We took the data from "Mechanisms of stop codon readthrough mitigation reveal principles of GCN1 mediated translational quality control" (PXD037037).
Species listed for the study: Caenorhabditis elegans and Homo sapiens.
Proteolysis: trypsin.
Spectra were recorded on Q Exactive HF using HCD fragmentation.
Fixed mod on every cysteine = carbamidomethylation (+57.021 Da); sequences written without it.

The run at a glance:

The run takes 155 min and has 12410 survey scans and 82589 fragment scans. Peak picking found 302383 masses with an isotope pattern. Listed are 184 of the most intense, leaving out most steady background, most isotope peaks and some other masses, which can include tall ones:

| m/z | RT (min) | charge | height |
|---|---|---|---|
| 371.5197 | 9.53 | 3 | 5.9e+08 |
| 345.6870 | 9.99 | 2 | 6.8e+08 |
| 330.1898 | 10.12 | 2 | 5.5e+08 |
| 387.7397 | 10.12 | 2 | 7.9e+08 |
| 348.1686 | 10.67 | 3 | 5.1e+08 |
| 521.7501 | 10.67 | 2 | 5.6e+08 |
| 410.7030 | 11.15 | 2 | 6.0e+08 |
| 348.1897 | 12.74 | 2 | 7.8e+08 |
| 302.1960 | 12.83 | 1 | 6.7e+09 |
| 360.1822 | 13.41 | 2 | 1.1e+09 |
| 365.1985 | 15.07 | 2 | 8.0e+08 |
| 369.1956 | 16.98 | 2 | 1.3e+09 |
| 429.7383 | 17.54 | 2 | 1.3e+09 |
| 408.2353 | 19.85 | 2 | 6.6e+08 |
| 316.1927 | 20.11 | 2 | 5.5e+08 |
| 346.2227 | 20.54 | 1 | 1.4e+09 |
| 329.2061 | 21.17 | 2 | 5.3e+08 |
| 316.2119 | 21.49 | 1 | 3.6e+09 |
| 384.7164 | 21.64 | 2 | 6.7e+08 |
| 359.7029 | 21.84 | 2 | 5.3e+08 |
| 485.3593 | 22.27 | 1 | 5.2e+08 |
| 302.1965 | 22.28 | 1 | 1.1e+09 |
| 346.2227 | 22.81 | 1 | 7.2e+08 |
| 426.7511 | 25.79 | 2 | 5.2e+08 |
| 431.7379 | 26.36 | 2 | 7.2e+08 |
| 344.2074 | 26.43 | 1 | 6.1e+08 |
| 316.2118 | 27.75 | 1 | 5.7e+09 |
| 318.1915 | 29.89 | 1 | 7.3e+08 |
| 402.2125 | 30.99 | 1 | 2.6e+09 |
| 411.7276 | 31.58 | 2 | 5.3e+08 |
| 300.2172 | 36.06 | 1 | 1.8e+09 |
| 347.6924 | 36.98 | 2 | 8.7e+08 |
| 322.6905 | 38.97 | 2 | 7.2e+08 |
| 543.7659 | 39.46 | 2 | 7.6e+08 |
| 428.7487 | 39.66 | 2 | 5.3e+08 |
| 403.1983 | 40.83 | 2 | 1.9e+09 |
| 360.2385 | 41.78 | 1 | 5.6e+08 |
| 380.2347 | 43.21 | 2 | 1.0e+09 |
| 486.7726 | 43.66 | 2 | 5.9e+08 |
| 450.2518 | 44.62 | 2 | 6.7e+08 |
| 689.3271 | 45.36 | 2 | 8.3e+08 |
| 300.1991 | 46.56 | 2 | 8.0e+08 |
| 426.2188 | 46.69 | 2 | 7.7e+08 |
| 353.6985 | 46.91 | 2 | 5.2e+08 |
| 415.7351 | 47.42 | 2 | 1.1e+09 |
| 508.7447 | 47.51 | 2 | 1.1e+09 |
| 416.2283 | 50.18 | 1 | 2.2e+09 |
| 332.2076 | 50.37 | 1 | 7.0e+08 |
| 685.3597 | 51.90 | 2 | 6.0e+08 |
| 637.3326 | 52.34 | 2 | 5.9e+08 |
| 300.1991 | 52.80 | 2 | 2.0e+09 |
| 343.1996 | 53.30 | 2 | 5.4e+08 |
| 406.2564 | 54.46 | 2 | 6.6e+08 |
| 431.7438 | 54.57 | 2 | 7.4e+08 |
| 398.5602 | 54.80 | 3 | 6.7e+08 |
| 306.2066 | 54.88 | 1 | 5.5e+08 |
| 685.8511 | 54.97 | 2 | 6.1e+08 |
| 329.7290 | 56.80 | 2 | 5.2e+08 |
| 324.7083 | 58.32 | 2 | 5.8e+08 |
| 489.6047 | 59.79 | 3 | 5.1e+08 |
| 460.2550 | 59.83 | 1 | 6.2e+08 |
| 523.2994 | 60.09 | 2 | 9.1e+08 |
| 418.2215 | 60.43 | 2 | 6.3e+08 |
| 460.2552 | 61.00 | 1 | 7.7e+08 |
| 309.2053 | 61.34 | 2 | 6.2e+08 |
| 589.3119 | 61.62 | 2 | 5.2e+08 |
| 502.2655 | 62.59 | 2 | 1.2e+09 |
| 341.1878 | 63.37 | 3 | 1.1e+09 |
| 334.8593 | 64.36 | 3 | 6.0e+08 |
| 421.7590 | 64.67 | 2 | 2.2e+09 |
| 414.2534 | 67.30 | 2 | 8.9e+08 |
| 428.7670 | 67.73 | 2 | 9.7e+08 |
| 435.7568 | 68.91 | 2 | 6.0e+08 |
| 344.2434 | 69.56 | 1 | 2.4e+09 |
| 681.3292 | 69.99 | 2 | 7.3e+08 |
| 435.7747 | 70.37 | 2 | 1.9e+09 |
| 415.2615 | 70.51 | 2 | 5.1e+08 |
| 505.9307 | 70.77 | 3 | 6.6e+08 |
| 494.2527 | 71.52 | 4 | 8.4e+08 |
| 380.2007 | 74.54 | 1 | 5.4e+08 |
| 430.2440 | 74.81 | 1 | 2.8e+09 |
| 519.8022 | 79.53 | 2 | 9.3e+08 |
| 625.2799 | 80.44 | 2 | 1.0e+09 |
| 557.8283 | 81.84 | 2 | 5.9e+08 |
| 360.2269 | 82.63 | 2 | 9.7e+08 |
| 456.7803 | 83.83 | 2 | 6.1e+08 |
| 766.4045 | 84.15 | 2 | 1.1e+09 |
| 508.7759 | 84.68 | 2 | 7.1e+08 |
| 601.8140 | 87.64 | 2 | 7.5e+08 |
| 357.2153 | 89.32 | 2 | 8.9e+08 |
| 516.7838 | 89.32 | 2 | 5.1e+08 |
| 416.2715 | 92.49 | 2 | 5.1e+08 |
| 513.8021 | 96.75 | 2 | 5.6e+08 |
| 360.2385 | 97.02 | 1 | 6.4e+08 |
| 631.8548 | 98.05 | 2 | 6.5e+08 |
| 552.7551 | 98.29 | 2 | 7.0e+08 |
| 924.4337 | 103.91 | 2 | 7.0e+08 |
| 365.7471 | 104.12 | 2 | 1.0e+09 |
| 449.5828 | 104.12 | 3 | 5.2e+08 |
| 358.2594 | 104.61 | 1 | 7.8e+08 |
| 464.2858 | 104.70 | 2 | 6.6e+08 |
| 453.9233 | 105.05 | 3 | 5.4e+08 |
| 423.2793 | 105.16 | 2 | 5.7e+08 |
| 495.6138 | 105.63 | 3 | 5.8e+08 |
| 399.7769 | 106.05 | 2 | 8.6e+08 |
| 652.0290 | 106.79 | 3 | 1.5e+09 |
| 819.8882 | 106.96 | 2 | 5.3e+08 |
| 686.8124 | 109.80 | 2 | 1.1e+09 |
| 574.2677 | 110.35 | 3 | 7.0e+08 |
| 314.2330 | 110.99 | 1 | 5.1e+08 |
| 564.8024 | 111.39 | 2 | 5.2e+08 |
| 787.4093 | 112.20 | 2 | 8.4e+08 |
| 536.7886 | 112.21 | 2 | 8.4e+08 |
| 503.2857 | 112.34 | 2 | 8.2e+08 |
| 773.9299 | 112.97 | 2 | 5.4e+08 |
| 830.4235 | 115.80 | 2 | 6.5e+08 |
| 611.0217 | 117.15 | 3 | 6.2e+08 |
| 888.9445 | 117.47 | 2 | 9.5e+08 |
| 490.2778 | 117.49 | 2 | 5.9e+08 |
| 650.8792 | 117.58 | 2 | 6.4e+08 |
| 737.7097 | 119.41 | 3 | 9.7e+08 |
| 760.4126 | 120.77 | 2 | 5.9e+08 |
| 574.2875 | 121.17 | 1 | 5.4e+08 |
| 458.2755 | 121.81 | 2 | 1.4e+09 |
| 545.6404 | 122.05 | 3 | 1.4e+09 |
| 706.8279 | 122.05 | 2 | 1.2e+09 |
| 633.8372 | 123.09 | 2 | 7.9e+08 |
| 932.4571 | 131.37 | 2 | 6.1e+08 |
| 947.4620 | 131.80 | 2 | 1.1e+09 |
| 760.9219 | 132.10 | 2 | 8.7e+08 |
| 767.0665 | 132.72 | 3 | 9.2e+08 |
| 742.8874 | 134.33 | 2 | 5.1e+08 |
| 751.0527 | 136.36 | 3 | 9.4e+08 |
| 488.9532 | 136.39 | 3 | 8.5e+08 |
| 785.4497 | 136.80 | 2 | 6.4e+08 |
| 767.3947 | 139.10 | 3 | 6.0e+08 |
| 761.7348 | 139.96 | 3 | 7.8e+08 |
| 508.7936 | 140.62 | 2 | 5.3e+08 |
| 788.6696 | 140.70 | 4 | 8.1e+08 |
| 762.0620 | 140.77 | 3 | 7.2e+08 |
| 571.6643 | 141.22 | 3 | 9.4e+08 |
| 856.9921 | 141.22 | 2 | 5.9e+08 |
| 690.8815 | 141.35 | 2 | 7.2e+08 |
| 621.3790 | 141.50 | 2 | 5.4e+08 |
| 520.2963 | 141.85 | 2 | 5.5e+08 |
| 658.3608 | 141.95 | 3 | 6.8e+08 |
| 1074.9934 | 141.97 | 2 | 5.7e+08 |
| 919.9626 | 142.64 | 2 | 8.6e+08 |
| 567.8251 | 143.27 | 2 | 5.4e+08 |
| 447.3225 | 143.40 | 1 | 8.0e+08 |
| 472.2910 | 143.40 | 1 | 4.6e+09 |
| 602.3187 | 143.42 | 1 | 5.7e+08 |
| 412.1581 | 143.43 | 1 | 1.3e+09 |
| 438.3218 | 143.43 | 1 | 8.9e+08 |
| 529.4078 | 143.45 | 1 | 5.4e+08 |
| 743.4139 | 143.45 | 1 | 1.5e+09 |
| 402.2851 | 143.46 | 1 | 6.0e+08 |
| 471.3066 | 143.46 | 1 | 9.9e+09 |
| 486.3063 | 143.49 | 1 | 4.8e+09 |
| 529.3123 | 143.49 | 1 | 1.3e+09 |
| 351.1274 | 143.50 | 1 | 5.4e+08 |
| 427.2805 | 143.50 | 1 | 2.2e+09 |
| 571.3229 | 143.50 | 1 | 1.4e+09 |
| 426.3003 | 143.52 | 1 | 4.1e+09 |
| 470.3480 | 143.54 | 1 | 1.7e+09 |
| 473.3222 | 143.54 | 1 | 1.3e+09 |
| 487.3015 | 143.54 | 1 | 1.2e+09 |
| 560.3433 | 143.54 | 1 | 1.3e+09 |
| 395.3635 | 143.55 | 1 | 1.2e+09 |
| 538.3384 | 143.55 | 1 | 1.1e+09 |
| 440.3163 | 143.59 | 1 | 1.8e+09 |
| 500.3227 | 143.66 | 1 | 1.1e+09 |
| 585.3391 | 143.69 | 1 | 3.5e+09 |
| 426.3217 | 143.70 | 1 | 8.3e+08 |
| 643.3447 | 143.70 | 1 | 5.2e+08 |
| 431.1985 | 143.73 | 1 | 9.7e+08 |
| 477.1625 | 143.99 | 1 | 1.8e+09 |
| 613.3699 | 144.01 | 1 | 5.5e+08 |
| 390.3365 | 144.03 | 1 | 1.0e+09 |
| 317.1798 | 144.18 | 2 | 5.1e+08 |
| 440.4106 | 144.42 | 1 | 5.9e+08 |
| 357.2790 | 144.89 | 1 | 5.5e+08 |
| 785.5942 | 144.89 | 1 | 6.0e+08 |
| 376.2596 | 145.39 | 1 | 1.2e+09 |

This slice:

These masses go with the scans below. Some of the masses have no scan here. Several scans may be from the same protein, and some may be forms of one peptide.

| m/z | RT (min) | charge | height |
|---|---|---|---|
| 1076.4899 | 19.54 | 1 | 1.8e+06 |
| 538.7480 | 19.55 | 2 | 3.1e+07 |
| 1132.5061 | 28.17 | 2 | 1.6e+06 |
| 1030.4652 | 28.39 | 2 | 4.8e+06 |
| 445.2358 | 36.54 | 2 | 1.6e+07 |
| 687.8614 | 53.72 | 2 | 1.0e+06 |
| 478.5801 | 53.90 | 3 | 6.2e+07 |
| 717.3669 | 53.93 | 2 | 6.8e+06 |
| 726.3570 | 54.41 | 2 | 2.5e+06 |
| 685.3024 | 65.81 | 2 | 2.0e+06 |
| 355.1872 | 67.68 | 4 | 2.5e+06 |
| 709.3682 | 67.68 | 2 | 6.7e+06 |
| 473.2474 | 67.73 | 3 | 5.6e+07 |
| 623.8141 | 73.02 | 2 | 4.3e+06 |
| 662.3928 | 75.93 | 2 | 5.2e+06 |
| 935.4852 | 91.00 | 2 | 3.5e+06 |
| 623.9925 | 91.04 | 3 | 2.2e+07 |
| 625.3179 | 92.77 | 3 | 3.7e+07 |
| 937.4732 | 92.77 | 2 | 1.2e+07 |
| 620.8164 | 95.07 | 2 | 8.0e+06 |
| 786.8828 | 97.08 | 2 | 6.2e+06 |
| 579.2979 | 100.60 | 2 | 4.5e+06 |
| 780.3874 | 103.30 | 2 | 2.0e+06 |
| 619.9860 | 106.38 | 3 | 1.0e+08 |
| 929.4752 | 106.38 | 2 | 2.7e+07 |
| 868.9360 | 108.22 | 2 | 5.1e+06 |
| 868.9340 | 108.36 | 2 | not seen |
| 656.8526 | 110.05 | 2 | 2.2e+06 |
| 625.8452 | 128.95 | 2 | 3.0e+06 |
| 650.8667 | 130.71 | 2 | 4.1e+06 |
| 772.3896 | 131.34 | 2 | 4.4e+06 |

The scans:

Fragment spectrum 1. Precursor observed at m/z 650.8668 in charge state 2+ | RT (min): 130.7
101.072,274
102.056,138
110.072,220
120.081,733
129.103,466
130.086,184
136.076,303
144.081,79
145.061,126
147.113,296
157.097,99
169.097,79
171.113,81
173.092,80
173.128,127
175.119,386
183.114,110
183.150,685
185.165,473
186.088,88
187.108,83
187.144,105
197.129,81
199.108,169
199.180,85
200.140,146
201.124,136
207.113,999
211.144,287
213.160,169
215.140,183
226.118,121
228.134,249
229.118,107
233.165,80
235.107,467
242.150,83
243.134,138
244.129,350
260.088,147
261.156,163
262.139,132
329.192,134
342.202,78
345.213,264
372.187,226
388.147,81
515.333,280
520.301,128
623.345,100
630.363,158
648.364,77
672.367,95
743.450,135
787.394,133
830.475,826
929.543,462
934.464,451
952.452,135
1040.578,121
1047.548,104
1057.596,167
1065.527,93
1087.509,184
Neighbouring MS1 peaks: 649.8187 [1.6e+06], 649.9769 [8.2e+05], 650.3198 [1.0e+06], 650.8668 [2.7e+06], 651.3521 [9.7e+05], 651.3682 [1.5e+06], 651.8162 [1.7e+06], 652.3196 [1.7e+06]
Best candidate: SGVQVSIDNILR
Confidence: 99%
Matched peaks:
* 175.119 = y1
* 515.333 = y4
* 630.363 = y5
* 743.450 = y6
* 830.475 = y7
* 929.543 = y8
* 1057.596 = y9
* 145.061 = b2
* 244.129 = b3
* 372.187 = b4
* 1040.578 = y9-NH3
* 520.301 = y9-H2O 2+
* 226.118 = b3-H2O
* 101.072 = immonium Q
Probable second peptide in the scan: GVPIFDTIEGPR, charge 2, m/z 650.85; its peaks: b2 157.097, y3 329.192, y6 672.367, y7 787.394, y8 934.464, y9 1047.548

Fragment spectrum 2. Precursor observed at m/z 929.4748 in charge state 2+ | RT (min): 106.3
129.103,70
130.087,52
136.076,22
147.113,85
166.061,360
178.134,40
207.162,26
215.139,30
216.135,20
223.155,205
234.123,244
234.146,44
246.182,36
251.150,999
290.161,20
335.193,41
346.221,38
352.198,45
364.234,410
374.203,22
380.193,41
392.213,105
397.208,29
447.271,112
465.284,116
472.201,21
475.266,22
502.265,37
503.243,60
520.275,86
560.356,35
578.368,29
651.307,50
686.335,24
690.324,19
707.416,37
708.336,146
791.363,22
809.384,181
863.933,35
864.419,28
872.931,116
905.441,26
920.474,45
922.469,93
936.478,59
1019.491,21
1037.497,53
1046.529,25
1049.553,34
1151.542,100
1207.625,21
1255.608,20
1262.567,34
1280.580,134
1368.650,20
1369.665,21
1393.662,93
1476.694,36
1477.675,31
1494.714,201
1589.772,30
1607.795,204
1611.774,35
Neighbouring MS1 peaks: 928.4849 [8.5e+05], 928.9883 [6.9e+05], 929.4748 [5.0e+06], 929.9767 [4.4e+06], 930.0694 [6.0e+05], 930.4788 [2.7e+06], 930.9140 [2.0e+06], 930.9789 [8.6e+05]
Best candidate: IHLTLENDITGMQGTSK
Confidence: 99%
Matched peaks:
* 147.113 = y1
* 234.146 = y2
* 335.193 = y3
* 392.213 = y4
* 520.275 = y5
* 651.307 = y6
* 708.336 = y7
* 809.384 = y8
* 922.469 = y9
* 1037.497 = y10
* 1151.542 = y11
* 1280.580 = y12
* 1393.662 = y13
* 1494.714 = y14
* 1607.795 = y15
* 872.931 = y16 2+
* 251.150 = b2
* 364.234 = b3
* 465.284 = b4
* 578.368 = b5
* 707.416 = b6
* 936.478 = b8
* 1049.553 = b9
* 1207.625 = b11
* 129.103 = y1-H2O
* 130.087 = y1-NH3
* 216.135 = y2-H2O
* 374.203 = y4-H2O
* 502.265 = y5-H2O
* 503.243 = y5-NH3
* 690.324 = y7-H2O
* 905.441 = y9-NH3
* 1019.491 = y10-H2O
* 1262.567 = y12-H2O
* 1476.694 = y14-H2O
* 1477.675 = y14-NH3
* 1589.772 = y15-H2O
* 863.933 = y16-H2O 2+
* 864.419 = y16-NH3 2+
* 346.221 = b3-H2O
* 447.271 = b4-H2O
* 560.356 = b5-H2O
* 223.155 = a2
* 920.474 = prec-H2O 2+
* 215.139 = int. LT
* 352.198 = int. HLT
* 472.201 = int. LEND

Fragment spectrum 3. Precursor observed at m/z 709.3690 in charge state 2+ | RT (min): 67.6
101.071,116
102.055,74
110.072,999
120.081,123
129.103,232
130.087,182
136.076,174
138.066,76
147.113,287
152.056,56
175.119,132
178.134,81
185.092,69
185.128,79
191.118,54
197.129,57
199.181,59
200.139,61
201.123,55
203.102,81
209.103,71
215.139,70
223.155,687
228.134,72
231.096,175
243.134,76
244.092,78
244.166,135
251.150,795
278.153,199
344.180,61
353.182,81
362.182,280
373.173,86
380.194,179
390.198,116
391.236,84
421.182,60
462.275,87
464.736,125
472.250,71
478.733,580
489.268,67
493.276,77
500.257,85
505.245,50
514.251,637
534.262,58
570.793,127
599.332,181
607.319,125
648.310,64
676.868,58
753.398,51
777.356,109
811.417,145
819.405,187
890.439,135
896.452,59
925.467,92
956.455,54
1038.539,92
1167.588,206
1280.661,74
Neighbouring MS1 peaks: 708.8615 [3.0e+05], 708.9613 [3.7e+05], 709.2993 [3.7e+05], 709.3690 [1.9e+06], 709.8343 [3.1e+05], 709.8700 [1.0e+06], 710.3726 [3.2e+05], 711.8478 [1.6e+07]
Best candidate: HLEINPDHAIMK
Confidence: 99%
Matched peaks:
* 147.113 = y1
* 278.153 = y2
* 391.236 = y3
* 462.275 = y4
* 599.332 = y5
* 811.417 = y7
* 1038.539 = y9
* 1167.588 = y10
* 1280.661 = y11
* 251.150 = b2
* 380.194 = b3
* 493.276 = b4
* 607.319 = b5
* 819.405 = b7
* 956.455 = b8
* 478.733 = b8 2+
* 514.251 = b9 2+
* 570.793 = b10 2+
* 129.103 = y1-H2O
* 130.087 = y1-NH3
* 362.182 = b3-H2O
* 344.180 = b6-NH3 2+
* 505.245 = b9-H2O 2+
* 223.155 = a2
* 185.128 = int. AI
* 200.139 = int. IN-CO
* 209.103 = int. HA
* 215.139 = int. LE-CO
* 228.134 = int. IN
* 243.134 = int. LE
* 421.182 = int. PDHA
* 102.055 = immonium E
* 110.072 = immonium H

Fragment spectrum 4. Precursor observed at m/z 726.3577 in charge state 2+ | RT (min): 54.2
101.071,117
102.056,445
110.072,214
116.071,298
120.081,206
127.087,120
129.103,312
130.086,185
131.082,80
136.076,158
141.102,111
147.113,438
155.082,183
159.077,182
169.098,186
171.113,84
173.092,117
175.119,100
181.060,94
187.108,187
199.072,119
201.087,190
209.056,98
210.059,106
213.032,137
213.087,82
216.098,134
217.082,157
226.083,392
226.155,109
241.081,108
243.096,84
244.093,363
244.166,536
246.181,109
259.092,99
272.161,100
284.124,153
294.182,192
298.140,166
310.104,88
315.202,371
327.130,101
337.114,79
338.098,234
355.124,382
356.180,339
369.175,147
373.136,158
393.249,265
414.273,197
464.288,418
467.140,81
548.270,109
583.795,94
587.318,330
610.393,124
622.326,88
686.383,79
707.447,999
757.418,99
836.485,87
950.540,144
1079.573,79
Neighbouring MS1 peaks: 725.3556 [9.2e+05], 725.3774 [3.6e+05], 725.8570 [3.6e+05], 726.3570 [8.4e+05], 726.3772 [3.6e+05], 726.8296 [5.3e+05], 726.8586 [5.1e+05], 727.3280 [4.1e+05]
Best candidate: ENEENEPPVVAPK
Confidence: 99%
Matched peaks:
* 147.113 = y1
* 244.166 = y2
* 315.202 = y3
* 414.273 = y4
* 610.393 = y6
* 707.447 = y7
* 836.485 = y8
* 950.540 = y9
* 1079.573 = y10
* 244.093 = b2
* 373.136 = b3
* 129.103 = y1-H2O
* 130.086 = y1-NH3
* 226.155 = y2-H2O
* 226.083 = b2-H2O
* 355.124 = b3-H2O
* 102.056 = a1
* 216.098 = a2
* 141.102 = int. AP-CO
* 169.098 = int. AP
* 171.113 = int. VA
* 241.081 = int. EE-H2O
* 259.092 = int. EE
* 294.182 = int. PPV
* 393.249 = int. PPVV
* 464.288 = int. PPVVA

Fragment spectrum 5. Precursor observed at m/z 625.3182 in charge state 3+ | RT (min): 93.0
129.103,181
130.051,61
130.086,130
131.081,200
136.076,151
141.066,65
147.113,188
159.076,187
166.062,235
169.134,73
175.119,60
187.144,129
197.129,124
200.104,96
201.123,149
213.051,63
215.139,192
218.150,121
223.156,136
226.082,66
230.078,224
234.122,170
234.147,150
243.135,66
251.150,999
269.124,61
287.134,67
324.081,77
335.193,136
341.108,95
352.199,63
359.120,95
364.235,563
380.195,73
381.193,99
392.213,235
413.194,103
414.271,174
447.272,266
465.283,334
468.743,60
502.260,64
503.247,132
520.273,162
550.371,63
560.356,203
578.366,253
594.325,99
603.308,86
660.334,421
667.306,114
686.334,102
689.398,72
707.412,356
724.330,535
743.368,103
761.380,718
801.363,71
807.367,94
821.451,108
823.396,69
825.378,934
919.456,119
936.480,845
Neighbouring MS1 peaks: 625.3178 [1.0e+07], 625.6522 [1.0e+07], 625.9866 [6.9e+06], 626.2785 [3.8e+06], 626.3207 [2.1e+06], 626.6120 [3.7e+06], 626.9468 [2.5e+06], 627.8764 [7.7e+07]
Compared with scan 2, the neutral mass is about 16.00 Da heavier. Shared peaks include that scan's b5, b6, b8, y1, y2, y3, y4 and y5. Moved by the same mass: that scan's y6 to 667.306, y7 to 724.330, y8 to 825.378.
Best candidate: IHLTLENDITGM[Oxidation]QGTSK
Confidence: 99%
Matched peaks:
* 147.113 = y1
* 234.147 = y2
* 335.193 = y3
* 392.213 = y4
* 520.273 = y5
* 667.306 = y6
* 724.330 = y7
* 825.378 = y8
* 413.194 = y8 2+
* 251.150 = b2
* 364.235 = b3
* 465.283 = b4
* 578.366 = b5
* 707.412 = b6
* 821.451 = b7
* 936.480 = b8
* 468.743 = b8 2+
* 129.103 = y1-H2O
* 130.086 = y1-NH3
* 502.260 = y5-H2O
* 503.247 = y5-NH3
* 603.308 = y6-CH4SO
* 660.334 = y7-CH4SO
* 761.380 = y8-CH4SO
* 807.367 = y8-H2O
* 381.193 = y8-CH4SO 2+
* 447.272 = b4-H2O
* 560.356 = b5-H2O
* 689.398 = b6-H2O
* 919.456 = b8-NH3
* 223.156 = a2
* 550.371 = a5
* 131.081 = int. TG-CO
* 141.066 = int. TG-H2O
* 159.076 = int. TG
* 187.144 = int. LT-CO
* 197.129 = int. LT-H2O
* 215.139 = int. LT
* 230.078 = int. ND
* 243.135 = int. LE
* 269.124 = int. QGT-H2O
* 287.134 = int. QGT
* 341.108 = int. END-H2O
* 352.199 = int. HLT
* 359.120 = int. END

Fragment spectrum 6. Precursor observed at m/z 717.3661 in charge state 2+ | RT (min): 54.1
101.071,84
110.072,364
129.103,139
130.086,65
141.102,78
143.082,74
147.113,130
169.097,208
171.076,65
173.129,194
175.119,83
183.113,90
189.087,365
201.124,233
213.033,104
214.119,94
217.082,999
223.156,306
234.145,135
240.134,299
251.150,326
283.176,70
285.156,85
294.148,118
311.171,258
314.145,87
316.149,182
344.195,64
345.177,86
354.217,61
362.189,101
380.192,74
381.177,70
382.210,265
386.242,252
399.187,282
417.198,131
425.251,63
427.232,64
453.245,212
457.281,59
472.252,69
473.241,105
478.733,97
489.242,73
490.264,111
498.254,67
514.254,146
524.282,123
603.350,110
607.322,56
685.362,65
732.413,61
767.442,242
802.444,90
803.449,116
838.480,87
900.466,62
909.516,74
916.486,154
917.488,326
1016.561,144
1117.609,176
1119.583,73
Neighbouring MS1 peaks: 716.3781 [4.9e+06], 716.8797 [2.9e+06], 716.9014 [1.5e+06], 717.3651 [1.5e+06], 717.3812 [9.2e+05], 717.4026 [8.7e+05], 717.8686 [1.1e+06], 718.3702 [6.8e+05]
Compared with scan 3, this peptide measures about 15.99 Da heavier. Shared peaks include scan 3's b2, b3, b5, b8 2+, b9 2+ and y1. Shifted by that mass: scan 3's y2 to 294.148.
Best candidate: HLEINPDHAIM[Oxidation]K
Confidence: 99%
Matched peaks:
* 147.113 = y1
* 294.148 = y2
* 251.150 = b2
* 380.192 = b3
* 607.322 = b5
* 478.733 = b8 2+
* 514.254 = b9 2+
* 129.103 = y1-H2O
* 130.086 = y1-NH3
* 1119.583 = y10-CH4SO
* 223.156 = a2
* 685.362 = prec-CH4SO 2+
* 110.072 = immonium H
Probable second peptide in the scan: SEVTVNAQLQQSK, charge 2, m/z 716.38; its peaks: b2 217.082, y2 234.145, b3 316.149, b4 417.198, y4 490.264, y5 603.350, y7 802.444, y8 916.486

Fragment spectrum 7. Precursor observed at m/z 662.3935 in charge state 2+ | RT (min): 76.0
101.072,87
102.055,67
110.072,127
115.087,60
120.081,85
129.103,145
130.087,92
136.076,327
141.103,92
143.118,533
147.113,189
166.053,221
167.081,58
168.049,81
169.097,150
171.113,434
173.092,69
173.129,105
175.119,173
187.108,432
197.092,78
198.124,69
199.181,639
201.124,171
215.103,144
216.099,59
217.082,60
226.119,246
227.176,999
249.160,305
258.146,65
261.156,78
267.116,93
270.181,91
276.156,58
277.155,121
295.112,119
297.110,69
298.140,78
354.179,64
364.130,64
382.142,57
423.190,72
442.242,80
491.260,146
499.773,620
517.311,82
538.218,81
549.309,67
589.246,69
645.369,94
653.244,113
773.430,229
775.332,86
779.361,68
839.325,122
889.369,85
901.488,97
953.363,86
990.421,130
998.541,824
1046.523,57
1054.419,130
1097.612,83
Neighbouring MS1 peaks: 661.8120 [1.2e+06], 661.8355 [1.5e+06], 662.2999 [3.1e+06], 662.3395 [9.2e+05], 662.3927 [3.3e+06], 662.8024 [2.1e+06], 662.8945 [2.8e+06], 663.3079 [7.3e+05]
Best candidate: ILVPQQQGSVVR
Confidence: 99%
Matched peaks:
* 175.119 = y1
* 517.311 = y5
* 645.369 = y6
* 773.430 = y7
* 901.488 = y8
* 998.541 = y9
* 499.773 = y9 2+
* 1097.612 = y10
* 549.309 = y10 2+
* 227.176 = b2
* 442.242 = y8-H2O 2+
* 491.260 = y9-NH3 2+
* 199.181 = a2
* 354.179 = int. PQQ
* 101.072 = immonium Q

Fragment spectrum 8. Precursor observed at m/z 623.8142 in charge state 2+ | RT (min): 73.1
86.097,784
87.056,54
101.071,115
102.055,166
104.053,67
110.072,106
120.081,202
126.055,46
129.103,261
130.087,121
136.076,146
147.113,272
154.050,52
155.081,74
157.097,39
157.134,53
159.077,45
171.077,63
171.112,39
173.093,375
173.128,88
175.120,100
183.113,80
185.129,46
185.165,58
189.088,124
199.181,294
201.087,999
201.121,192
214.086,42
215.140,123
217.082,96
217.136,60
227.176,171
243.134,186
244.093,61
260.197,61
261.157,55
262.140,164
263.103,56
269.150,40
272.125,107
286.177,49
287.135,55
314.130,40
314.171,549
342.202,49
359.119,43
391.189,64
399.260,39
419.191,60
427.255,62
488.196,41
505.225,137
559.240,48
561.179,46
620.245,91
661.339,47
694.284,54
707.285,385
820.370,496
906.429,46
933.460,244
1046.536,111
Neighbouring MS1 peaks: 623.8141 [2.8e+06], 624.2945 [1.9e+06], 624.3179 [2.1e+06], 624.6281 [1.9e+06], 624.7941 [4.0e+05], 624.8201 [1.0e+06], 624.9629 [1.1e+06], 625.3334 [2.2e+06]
Best candidate: AELLLSDNEDK
Confidence: 99%
Matched peaks:
* 147.113 = y1
* 262.140 = y2
* 505.225 = y4
* 707.285 = y6
* 820.370 = y7
* 933.460 = y8
* 1046.536 = y9
* 201.087 = b2
* 314.171 = b3
* 427.255 = b4
* 129.103 = y1-H2O
* 130.087 = y1-NH3
* 488.196 = y4-NH3
* 173.093 = a2
* 286.177 = a3
* 399.260 = a4
* 199.181 = int. LL-CO
* 215.140 = int. EL-CO
* 227.176 = int. LL
* 243.134 = int. EL
* 244.093 = int. NE
* 359.119 = int. DNE
* 86.097 = immonium L/I
* 87.056 = immonium N
* 102.055 = immonium E

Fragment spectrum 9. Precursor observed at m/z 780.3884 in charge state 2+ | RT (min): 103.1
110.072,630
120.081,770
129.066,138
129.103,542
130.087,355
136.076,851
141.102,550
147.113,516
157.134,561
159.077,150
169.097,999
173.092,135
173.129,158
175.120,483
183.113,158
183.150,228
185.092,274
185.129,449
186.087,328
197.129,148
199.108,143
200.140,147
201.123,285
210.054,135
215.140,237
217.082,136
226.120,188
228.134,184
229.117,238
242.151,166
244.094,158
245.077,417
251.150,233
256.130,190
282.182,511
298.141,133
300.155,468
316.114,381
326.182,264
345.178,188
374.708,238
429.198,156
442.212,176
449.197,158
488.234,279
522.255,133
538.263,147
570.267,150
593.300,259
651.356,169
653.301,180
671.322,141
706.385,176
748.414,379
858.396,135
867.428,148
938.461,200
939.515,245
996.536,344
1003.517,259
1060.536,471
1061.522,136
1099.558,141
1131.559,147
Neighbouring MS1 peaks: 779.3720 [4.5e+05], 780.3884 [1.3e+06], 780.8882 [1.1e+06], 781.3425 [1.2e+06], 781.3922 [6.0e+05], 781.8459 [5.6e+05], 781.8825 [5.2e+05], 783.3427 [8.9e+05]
Best candidate: ALDEAGPAEIAEM[Oxidation]VK
Confidence: 99%
Matched peaks:
* 147.113 = y1
* 522.255 = y4
* 593.300 = y5
* 706.385 = y6
* 1003.517 = y9
* 1060.536 = y10
* 1131.559 = y11
* 185.129 = b2
* 300.155 = b3
* 429.198 = b4
* 129.103 = y1-H2O
* 130.087 = y1-NH3
* 939.515 = y9-CH4SO
* 996.536 = y10-CH4SO
* 157.134 = a2
* 226.120 = int. AGP
* 298.141 = int. PAE
* 316.114 = int. DEA

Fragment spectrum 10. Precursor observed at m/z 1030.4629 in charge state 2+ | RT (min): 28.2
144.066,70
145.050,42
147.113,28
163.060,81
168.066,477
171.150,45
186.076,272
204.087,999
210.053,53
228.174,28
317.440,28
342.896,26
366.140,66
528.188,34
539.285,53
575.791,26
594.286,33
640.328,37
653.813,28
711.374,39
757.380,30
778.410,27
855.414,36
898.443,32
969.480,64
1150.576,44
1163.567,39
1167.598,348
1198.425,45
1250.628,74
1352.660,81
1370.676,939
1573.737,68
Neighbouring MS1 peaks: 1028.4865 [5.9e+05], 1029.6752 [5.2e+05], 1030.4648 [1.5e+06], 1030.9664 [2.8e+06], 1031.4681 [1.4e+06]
Best candidate: VVN[Glycan:HexNAc2Hex3]GSATQYTK
Confidence: 90%
Matched peaks:
* 147.113 = y1
* 539.285 = y4
* 640.328 = y5
* 711.374 = y6
* 855.414 = y8
* 969.480 = y9
* 757.380 = b8
* 171.150 = a2
* 144.066 = HexNAc fragment
* 168.066 = HexNAc-2H2O
* 186.076 = HexNAc-H2O
* 204.087 = HexNAc
* 366.140 = HexHexNAc
* 528.188 = Hex2HexNAc
* 1167.598 = Y0
* 1370.676 = Y1
* 1573.737 = Y2

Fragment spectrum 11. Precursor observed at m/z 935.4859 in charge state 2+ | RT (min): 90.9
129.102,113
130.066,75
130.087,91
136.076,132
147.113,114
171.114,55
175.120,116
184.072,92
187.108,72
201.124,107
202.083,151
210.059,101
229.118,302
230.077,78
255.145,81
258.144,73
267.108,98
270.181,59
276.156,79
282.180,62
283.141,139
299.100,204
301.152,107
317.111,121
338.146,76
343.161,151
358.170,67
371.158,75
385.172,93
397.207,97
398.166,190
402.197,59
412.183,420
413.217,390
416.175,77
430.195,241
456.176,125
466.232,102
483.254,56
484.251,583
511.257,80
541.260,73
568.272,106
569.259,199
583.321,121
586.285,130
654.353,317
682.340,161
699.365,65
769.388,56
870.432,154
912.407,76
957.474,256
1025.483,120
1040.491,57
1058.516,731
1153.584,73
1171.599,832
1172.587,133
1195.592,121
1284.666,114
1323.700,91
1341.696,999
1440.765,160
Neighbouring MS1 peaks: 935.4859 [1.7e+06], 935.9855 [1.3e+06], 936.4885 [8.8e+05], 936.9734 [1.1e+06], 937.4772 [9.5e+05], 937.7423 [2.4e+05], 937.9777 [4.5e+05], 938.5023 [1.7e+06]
Best candidate: IDNSVGIITSTDAVAHEK
Confidence: 99%
Matched peaks:
* 147.113 = y1
* 276.156 = y2
* 413.217 = y3
* 484.251 = y4
* 583.321 = y5
* 654.353 = y6
* 769.388 = y7
* 870.432 = y8
* 957.474 = y9
* 1058.516 = y10
* 1171.599 = y11
* 1284.666 = y12
* 1341.696 = y13
* 1440.765 = y14
* 229.118 = b2
* 343.161 = b3
* 430.195 = b4
* 586.285 = b6
* 699.365 = b7
* 129.102 = y1-H2O
* 130.087 = y1-NH3
* 258.144 = y2-H2O
* 1040.491 = y10-H2O
* 1153.584 = y11-H2O
* 1323.700 = y13-H2O
* 412.183 = b4-H2O
* 511.257 = b5-H2O
* 568.272 = b6-H2O
* 569.259 = b6-NH3
* 682.340 = b7-NH3
* 201.124 = a2
* 402.197 = a4
* 171.114 = int. GI
* 184.072 = int. NS-H2O
* 187.108 = int. SV
* 202.083 = int. NS
* 230.077 = int. DN
* 267.108 = int. HE
* 270.181 = int. VGI
* 283.141 = int. NSV-H2O
* 299.100 = int. DNS-H2O
* 301.152 = int. NSV
* 317.111 = int. DNS
* 338.146 = int. AHE
* 358.170 = int. NSVG
* 416.175 = int. DNSV

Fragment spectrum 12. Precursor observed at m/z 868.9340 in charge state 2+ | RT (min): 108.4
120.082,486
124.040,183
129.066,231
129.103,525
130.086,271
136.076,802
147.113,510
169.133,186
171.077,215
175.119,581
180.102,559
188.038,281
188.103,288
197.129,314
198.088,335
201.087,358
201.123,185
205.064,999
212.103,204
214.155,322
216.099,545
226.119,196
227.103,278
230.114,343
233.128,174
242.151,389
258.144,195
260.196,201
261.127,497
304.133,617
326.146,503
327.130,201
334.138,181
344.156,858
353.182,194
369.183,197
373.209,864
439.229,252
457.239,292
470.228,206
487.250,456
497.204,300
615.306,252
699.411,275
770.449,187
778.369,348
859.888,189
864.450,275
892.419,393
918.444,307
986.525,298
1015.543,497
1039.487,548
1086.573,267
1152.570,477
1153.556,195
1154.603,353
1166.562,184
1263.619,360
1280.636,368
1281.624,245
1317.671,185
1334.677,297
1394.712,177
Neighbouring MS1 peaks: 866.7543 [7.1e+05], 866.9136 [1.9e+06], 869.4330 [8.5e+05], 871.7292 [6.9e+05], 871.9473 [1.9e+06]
Best candidate: NTQIQLFNYQNPEK
Confidence: 99%
Matched peaks:
* 147.113 = y1
* 373.209 = y3
* 487.250 = y4
* 615.306 = y5
* 778.369 = y6
* 892.419 = y7
* 1039.487 = y8
* 1152.570 = y9
* 1280.636 = y10
* 216.099 = b2
* 344.156 = b3
* 457.239 = b4
* 129.103 = y1-H2O
* 130.086 = y1-NH3
* 258.144 = y2-H2O
* 470.228 = y4-NH3
* 1263.619 = y10-NH3
* 198.088 = b2-H2O
* 326.146 = b3-H2O
* 327.130 = b3-NH3
* 439.229 = b4-H2O
* 188.103 = a2
* 212.103 = int. NP
* 214.155 = int. QI-CO
* 227.103 = int. PE
* 230.114 = int. TQ
* 242.151 = int. QI
* 120.082 = immonium F
* 136.076 = immonium Y

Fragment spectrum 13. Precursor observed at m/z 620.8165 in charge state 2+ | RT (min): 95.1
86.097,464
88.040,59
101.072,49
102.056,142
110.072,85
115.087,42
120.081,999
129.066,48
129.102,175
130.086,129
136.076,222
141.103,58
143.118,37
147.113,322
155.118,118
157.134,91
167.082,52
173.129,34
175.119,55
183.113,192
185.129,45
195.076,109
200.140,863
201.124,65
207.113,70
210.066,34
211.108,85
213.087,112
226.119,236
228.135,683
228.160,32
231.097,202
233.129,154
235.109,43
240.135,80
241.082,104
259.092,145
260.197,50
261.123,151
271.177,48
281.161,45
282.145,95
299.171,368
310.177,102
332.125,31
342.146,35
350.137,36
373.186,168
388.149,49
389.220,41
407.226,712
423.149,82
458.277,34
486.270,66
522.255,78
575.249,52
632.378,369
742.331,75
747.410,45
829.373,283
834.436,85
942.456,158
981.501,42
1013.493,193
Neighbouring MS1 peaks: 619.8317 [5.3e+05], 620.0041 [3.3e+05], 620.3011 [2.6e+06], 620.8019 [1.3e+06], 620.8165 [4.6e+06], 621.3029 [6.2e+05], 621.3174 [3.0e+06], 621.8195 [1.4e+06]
Best candidate: NLAISGYDPYK
Confidence: 99%
Matched peaks:
* 147.113 = y1
* 310.177 = y2
* 407.226 = y3
* 522.255 = y4
* 829.373 = y7
* 942.456 = y8
* 1013.493 = y9
* 228.135 = b2
* 299.171 = b3
* 129.102 = y1-H2O
* 130.086 = y1-NH3
* 389.220 = y3-H2O
* 211.108 = b2-NH3
* 281.161 = b3-H2O
* 282.145 = b3-NH3
* 200.140 = a2
* 271.177 = a3
* 157.134 = int. LA-CO
* 173.129 = int. IS-CO
* 183.113 = int. IS-H2O
* 185.129 = int. LA
* 201.124 = int. IS
* 213.087 = int. DP
* 233.129 = int. PY-CO
* 261.123 = int. PY
* 423.149 = int. SGYD
* 86.097 = immonium L/I
* 88.040 = immonium D
* 136.076 = immonium Y

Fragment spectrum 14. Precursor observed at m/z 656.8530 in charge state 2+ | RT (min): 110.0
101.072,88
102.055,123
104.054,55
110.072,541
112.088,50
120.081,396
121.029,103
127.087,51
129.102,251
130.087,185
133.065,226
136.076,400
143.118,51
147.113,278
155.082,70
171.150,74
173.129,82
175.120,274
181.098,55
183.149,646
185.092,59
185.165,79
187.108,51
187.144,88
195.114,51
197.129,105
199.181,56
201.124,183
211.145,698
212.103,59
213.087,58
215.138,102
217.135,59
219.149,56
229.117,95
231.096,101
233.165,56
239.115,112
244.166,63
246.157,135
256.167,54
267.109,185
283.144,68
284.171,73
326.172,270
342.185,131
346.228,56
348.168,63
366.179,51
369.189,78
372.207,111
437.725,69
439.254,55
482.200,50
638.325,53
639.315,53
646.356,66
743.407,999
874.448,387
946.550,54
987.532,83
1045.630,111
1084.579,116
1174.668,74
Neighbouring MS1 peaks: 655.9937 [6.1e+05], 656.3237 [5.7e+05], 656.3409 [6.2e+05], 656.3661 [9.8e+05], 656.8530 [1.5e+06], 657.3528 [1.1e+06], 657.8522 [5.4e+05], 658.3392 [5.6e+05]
Best candidate: IDPIMPGTLEAR
Confidence: 99%
Matched peaks:
* 175.120 = y1
* 246.157 = y2
* 646.356 = y6
* 743.407 = y7
* 372.207 = y7 2+
* 874.448 = y8
* 437.725 = y8 2+
* 987.532 = y9
* 1084.579 = y10
* 229.117 = b2
* 326.172 = b3
* 439.254 = b4
* 201.124 = a2
* 342.185 = int. PIM
* 102.055 = immonium E
* 104.054 = immonium M
* 112.088 = immonium R-NH3

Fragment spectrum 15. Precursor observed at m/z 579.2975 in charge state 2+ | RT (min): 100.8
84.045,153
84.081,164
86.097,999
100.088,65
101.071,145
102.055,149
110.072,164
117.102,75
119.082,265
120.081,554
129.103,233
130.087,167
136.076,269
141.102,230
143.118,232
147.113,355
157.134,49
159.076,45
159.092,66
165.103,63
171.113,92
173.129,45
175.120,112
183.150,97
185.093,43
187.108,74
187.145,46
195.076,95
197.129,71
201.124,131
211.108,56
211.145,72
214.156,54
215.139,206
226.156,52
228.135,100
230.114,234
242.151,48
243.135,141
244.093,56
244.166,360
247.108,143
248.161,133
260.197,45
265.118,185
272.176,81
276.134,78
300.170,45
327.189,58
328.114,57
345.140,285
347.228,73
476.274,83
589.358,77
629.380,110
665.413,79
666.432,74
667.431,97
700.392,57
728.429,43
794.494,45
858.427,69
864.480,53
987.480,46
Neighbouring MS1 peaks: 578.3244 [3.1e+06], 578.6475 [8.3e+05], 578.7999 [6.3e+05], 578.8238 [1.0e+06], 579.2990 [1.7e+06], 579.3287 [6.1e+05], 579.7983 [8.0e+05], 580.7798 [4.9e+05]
Best candidate: EYFQLEVTK as its M+1 isotope
Confidence: 85%
Matched peaks:
* 147.113 = y1
* 248.161 = y2
* 347.228 = y3
* 476.274 = y4
* 589.358 = y5
* 864.480 = y7
* 129.103 = y1-H2O
* 130.087 = y1-NH3
* 700.392 = y6-NH3
* 102.055 = a1
* 265.118 = a2
* 84.045 = immonium E-H2O
* 84.081 = immonium K-NH3
* 86.097 = immonium L/I
* 101.071 = immonium Q
* 120.081 = immonium F
* 136.076 = immonium Y

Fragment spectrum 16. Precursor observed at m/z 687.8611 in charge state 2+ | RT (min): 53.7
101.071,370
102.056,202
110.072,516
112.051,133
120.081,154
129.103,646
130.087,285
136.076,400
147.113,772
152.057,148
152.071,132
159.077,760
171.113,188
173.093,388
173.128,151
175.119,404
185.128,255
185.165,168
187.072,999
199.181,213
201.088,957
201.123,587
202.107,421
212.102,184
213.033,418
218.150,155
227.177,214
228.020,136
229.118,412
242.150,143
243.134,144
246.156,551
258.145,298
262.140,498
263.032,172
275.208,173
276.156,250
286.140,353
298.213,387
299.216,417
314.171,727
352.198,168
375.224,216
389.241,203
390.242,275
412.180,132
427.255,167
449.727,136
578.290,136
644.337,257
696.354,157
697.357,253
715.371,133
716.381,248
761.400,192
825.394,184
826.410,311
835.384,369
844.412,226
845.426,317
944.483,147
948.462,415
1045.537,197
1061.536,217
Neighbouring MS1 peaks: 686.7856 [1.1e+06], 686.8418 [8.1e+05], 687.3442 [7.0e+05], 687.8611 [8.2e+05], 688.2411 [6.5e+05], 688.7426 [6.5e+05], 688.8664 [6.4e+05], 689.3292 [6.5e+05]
Against scan 8, this peptide measures about 128.09 Da heavier. Shared peaks include that scan's b2, b3, b4 and y1. Moved by the same mass: that scan's y6 to 835.384 (y7 here), y7 to 948.462 (y8 here), y8 to 1061.536 (y9 here).
Best candidate: AELLLSDNEDKK
Confidence: 99%
Matched peaks:
* 147.113 = y1
* 275.208 = y2
* 835.384 = y7
* 948.462 = y8
* 1061.536 = y9
* 201.088 = b2
* 314.171 = b3
* 427.255 = b4
* 129.103 = y1-H2O
* 130.087 = y1-NH3
* 173.093 = a2
* 102.056 = immonium E

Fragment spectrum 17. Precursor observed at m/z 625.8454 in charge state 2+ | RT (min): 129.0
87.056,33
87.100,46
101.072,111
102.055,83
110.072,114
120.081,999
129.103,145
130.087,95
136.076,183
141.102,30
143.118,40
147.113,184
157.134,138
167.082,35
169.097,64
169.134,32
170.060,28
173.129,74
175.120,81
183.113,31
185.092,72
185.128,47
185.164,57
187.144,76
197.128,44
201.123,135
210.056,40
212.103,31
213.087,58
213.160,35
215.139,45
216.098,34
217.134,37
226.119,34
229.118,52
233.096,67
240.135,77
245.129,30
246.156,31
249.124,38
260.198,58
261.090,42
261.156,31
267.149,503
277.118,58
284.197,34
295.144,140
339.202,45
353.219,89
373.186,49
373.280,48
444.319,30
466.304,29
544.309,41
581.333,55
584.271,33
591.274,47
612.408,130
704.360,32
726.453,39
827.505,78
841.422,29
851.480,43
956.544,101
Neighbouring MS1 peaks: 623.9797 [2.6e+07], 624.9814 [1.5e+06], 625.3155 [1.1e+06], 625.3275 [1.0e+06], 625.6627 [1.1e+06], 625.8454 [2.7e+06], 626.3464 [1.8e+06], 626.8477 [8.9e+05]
Best candidate: FFETNPAALIK
Confidence: 99%
Matched peaks:
* 147.113 = y1
* 260.198 = y2
* 373.280 = y3
* 444.319 = y4
* 612.408 = y6
* 726.453 = y7
* 827.505 = y8
* 956.544 = y9
* 295.144 = b2
* 129.103 = y1-H2O
* 130.087 = y1-NH3
* 267.149 = a2
* 141.102 = int. PA-CO
* 157.134 = int. AL-CO
* 169.097 = int. PA
* 185.128 = int. AL
* 212.103 = int. NP
* 216.098 = int. TN
* 240.135 = int. PAA
* 249.124 = int. FE-CO
* 277.118 = int. FE
* 353.219 = int. PAAL
* 466.304 = int. PAALI
* 87.056 = immonium N
* 102.055 = immonium E
* 120.081 = immonium F

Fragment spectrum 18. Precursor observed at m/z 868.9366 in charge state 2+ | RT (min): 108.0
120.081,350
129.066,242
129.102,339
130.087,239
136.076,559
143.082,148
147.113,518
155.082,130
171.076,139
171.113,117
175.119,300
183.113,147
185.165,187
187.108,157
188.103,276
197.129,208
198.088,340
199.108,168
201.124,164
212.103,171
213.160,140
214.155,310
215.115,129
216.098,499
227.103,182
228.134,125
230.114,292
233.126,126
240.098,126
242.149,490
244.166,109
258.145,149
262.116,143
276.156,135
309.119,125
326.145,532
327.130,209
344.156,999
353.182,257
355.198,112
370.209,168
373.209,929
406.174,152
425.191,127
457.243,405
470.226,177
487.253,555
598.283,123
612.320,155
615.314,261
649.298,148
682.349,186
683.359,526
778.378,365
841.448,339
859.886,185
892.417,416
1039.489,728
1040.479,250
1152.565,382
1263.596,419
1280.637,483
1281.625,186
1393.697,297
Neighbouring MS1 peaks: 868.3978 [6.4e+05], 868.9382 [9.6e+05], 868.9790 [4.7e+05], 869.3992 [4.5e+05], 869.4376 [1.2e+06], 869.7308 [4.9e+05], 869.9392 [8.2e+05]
The same precursor as scan 12 and at about the same time. The peaks in common include that scan's y3, y4, y5, y6, y7, y8, y9 and y10.
Best candidate: NTQIQLFNYQNPEK
Confidence: 99%
Matched peaks:
* 147.113 = y1
* 276.156 = y2
* 373.209 = y3
* 487.253 = y4
* 615.314 = y5
* 778.378 = y6
* 892.417 = y7
* 1039.489 = y8
* 1152.565 = y9
* 1280.637 = y10
* 1393.697 = y11
* 216.098 = b2
* 344.156 = b3
* 457.243 = b4
* 129.102 = y1-H2O
* 130.087 = y1-NH3
* 258.145 = y2-H2O
* 355.198 = y3-H2O
* 470.226 = y4-NH3
* 598.283 = y5-NH3
* 1263.596 = y10-NH3
* 198.088 = b2-H2O
* 326.145 = b3-H2O
* 327.130 = b3-NH3
* 188.103 = a2
* 199.108 = int. PE-CO
* 212.103 = int. NP
* 214.155 = int. QI-CO
* 227.103 = int. PE
* 230.114 = int. TQ
* 242.149 = int. QI
* 370.209 = int. QIQ
* 406.174 = int. NYQ
* 120.081 = immonium F
* 136.076 = immonium Y

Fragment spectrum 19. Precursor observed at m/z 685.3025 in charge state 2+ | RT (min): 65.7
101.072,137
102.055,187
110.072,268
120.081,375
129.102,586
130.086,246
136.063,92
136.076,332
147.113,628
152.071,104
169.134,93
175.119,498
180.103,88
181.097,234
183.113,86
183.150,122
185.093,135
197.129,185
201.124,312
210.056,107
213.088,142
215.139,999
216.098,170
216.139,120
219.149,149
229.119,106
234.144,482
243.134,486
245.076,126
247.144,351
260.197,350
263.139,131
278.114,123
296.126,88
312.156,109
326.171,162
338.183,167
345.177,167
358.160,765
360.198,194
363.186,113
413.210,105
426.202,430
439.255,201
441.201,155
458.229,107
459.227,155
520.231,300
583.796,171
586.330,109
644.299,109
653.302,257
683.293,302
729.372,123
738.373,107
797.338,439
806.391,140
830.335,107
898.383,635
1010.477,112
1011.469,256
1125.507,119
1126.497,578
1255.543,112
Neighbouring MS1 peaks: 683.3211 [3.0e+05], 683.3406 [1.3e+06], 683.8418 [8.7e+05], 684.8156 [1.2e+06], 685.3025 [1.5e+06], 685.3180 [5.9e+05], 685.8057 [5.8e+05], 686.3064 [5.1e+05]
Best candidate: M[Oxidation]PDGFDTNIESK
Confidence: 99%
Matched peaks:
* 147.113 = y1
* 234.144 = y2
* 363.186 = y3
* 806.391 = y7
* 1010.477 = y9
* 1125.507 = y10
* 129.102 = y1-H2O
* 130.086 = y1-NH3
* 345.177 = y3-H2O
* 181.097 = b2-CH4SO
* 296.126 = b3-CH4SO
* 830.335 = b8-CH4SO
* 653.302 = prec-CH4SO 2+
* 102.055 = immonium E
* 120.081 = immonium F
Probable second peptide in the scan: LEDLTNYCGQR, charge 2, m/z 684.82; its peaks: y1 175.119, b2 243.134, b3 358.160, y3 360.198, y4 520.231, y5 683.293, y6 797.338, y7 898.383, y8 1011.469, y9 1126.497, y10 1255.543

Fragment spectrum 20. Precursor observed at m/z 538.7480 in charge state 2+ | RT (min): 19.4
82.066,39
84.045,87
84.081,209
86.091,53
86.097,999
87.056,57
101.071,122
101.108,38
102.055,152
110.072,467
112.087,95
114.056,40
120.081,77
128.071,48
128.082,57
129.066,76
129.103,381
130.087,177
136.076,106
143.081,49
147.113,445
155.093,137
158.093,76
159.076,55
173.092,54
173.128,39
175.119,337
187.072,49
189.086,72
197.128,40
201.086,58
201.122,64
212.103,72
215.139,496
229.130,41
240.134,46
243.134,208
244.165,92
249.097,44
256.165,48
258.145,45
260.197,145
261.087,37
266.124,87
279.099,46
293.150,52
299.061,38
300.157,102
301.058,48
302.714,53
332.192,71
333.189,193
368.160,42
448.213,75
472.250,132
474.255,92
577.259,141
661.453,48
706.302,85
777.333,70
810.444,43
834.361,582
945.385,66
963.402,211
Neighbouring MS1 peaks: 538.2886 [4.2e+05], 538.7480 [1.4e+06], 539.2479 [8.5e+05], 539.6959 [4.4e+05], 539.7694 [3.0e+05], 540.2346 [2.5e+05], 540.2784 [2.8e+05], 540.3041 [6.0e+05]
Best candidate: IEGAEEDASR
Confidence: 99%
Matched peaks:
* 175.119 = y1
* 333.189 = y3
* 448.213 = y4
* 577.259 = y5
* 706.302 = y6
* 777.333 = y7
* 834.361 = y8
* 963.402 = y9
* 243.134 = b2
* 300.157 = b3
* 158.093 = y1-NH3
* 945.385 = y9-H2O
* 215.139 = a2
* 101.071 = int. GA-CO
* 129.066 = int. GA
* 159.076 = int. AS
* 173.092 = int. AE-CO
* 187.072 = int. EG
* 201.086 = int. AE
* 84.045 = immonium E-H2O
* 86.097 = immonium L/I
* 102.055 = immonium E
* 112.087 = immonium R-NH3

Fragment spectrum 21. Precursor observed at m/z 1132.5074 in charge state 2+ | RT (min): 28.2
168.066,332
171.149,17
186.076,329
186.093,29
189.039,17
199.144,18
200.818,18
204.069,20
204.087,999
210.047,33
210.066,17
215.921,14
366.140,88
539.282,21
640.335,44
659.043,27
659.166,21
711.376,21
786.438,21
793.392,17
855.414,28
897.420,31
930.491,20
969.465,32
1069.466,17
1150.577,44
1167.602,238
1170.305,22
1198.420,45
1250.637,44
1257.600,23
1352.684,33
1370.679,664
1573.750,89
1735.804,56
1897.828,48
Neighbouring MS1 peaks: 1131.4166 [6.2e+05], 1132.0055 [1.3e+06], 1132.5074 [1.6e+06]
Best candidate: VVN[Glycan:HexNAc3Hex3]GSATQYTK as its M+1 isotope
Confidence: 90%
Matched peaks:
* 539.282 = y4
* 640.335 = y5
* 711.376 = y6
* 855.414 = y8
* 969.465 = y9
* 199.144 = b2
* 171.149 = a2
* 168.066 = HexNAc-2H2O
* 186.076 = HexNAc-H2O
* 204.087 = HexNAc
* 366.140 = HexHexNAc
* 1167.602 = Y0
* 1370.679 = Y1
* 1573.750 = Y2
* 1735.804 = Y3
* 1897.828 = Y4

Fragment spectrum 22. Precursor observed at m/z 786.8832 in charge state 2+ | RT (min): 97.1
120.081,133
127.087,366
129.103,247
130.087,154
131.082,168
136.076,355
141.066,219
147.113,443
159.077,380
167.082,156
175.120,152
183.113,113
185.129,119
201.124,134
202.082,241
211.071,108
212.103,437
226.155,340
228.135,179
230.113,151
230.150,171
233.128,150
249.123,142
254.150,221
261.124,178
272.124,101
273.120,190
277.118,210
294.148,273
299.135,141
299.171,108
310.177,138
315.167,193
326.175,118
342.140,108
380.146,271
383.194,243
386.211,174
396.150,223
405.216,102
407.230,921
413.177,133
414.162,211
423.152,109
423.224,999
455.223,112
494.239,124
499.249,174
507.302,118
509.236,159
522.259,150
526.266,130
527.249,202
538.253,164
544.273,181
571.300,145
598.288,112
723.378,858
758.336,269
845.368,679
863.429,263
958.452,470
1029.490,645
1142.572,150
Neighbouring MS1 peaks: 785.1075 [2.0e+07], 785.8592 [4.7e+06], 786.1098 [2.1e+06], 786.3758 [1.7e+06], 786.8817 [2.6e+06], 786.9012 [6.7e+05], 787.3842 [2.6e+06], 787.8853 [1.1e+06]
Best candidate: ASASNLAISGYDP[Oxidation]YK
Confidence: 75%
Matched peaks:
* 147.113 = y1
* 310.177 = y2
* 423.224 = y3
* 538.253 = y4
* 758.336 = y6
* 845.368 = y7
* 958.452 = y8
* 1029.490 = y9
* 1142.572 = y10
* 159.077 = b2
* 230.113 = b3
* 544.273 = b6
* 129.103 = y1-H2O
* 130.087 = y1-NH3
* 405.216 = y3-H2O
* 141.066 = b2-H2O
* 212.103 = b3-H2O
* 299.135 = b4-H2O
* 413.177 = b5-H2O
* 414.162 = b5-NH3
* 526.266 = b6-H2O
* 527.249 = b6-NH3
* 598.288 = b7-NH3
* 131.082 = a2
* 183.113 = int. IS-H2O
* 185.129 = int. LA
* 201.124 = int. IS
* 202.082 = int. SN
* 228.135 = int. NL
* 249.123 = int. P[Oxidation]Y-CO
* 273.120 = int. ASN
* 277.118 = int. P[Oxidation]Y
* 299.171 = int. NLA
* 315.167 = int. SNL
* 423.152 = int. SGYD
* 136.076 = immonium Y

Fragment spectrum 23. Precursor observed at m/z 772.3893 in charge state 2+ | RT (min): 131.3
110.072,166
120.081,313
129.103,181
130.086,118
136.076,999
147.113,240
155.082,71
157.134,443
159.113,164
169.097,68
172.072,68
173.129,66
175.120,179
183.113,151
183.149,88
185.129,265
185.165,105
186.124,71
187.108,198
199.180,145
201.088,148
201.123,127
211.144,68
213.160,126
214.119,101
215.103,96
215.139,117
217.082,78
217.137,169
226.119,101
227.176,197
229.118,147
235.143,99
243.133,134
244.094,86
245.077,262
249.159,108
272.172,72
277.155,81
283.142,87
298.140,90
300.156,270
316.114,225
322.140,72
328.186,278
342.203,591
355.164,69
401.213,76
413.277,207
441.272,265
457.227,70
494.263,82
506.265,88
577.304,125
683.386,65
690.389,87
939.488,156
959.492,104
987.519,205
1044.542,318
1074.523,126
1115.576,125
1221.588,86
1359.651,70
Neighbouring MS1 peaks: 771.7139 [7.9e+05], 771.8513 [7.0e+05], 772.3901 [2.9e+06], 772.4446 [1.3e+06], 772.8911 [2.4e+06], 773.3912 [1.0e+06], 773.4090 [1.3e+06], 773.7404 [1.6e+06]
Against scan 9, this peptide measures about 16.00 Da lighter. Recurring here: that scan's b2, b3 and y1. Shifted by that mass: that scan's y4 to 506.265, y5 to 577.304, y6 to 690.389, y9 to 987.519, y10 to 1044.542.
Best candidate: ALDEAGPAEIAEMVK
Confidence: 99%
Matched peaks:
* 147.113 = y1
* 506.265 = y4
* 577.304 = y5
* 690.389 = y6
* 987.519 = y9
* 494.263 = y9 2+
* 1044.542 = y10
* 1115.576 = y11
* 1359.651 = y13
* 185.129 = b2
* 300.156 = b3
* 129.103 = y1-H2O
* 130.086 = y1-NH3
* 401.213 = y7-H2O 2+
* 157.134 = a2
* 226.119 = int. AGP
* 298.140 = int. PAE
* 316.114 = int. DEA
* 355.164 = int. EAGP

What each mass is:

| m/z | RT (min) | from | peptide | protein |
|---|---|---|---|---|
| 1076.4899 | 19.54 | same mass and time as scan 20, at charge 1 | IEGAEEDASR | hsp-90 |
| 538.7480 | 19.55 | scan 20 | IEGAEEDASR | hsp-90 |
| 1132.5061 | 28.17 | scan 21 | VVN[Glycan:HexNAc3Hex3]GSATQYTK as its M+1 isotope | vha-19 |
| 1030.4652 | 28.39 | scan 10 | VVN[Glycan:HexNAc2Hex3]GSATQYTK | vha-19 |
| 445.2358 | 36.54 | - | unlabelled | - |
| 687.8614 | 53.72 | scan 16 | AELLLSDNEDKK | zyg-9 |
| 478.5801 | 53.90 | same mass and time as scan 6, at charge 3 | HLEINPDHAIM[Oxidation]K | hsp-90 |
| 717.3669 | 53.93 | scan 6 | HLEINPDHAIM[Oxidation]K | hsp-90 |
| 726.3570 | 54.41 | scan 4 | ENEENEPPVVAPK | zyg-9 |
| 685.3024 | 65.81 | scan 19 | M[Oxidation]PDGFDTNIESK | zyg-9 |
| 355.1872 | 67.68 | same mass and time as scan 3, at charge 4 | HLEINPDHAIMK | hsp-90 |
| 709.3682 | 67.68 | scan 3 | HLEINPDHAIMK | hsp-90 |
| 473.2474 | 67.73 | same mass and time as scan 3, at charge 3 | HLEINPDHAIMK | hsp-90 |
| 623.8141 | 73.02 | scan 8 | AELLLSDNEDK | zyg-9 |
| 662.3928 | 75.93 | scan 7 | ILVPQQQGSVVR | zyg-9 |
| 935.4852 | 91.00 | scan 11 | IDNSVGIITSTDAVAHEK | vha-19 |
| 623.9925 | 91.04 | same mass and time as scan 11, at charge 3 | IDNSVGIITSTDAVAHEK | vha-19 |
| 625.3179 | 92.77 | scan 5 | IHLTLENDITGM[Oxidation]QGTSK | vha-19 |
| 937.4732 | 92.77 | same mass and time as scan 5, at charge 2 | IHLTLENDITGM[Oxidation]QGTSK | vha-19 |
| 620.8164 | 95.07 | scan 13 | NLAISGYDPYK | vha-19 |
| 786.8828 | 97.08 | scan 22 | ASASNLAISGYDP[Oxidation]YK (uncertain) | vha-19, if the peptide is right |
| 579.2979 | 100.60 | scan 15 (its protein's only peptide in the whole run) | EYFQLEVTK as its M+1 isotope | Letm1 RBD domain-containing protein (Q8I4K3) (rests on one peptide) |
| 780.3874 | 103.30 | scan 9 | ALDEAGPAEIAEM[Oxidation]VK | zyg-9 |
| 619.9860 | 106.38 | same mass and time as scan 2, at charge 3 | IHLTLENDITGMQGTSK | vha-19 |
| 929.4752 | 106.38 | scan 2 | IHLTLENDITGMQGTSK | vha-19 |
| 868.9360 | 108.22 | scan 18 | NTQIQLFNYQNPEK | vha-19 |
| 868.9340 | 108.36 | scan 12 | NTQIQLFNYQNPEK | vha-19 |
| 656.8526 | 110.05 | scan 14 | IDPIMPGTLEAR | zyg-9 |
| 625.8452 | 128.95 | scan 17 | FFETNPAALIK | zyg-9 |
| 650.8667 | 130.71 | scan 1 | SGVQVSIDNILR | zyg-9 |
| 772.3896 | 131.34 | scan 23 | ALDEAGPAEIAEMVK | zyg-9 |

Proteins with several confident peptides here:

- Scans 1, 4, 7, 8, 9, 14, 16, 17, 19 and 23: 9 peptides of Zygote defective protein 9 (zyg-9, G5EEM5). These scans cover residues 302-313, 523-537, 589-613, 697-707, 884-895, 1242-1253 and 1265-1276 of its 1415 residues.
- Scans 2, 5, 10, 11, 12, 13, 18 and 21: 5 peptides of V-type proton ATPase subunit S1 (vha-19, Q9TYW1). These scans cover residues 136-153, 259-275, 309-319, 328-338 and 372-385 of its 451 residues. Scan 22 may belong here too.
- Scans 3, 6 and 20: 2 peptides of Heat shock protein 90 (hsp-90, Q18688). These scans cover residues 603-614 and 688-697 of its 702 residues.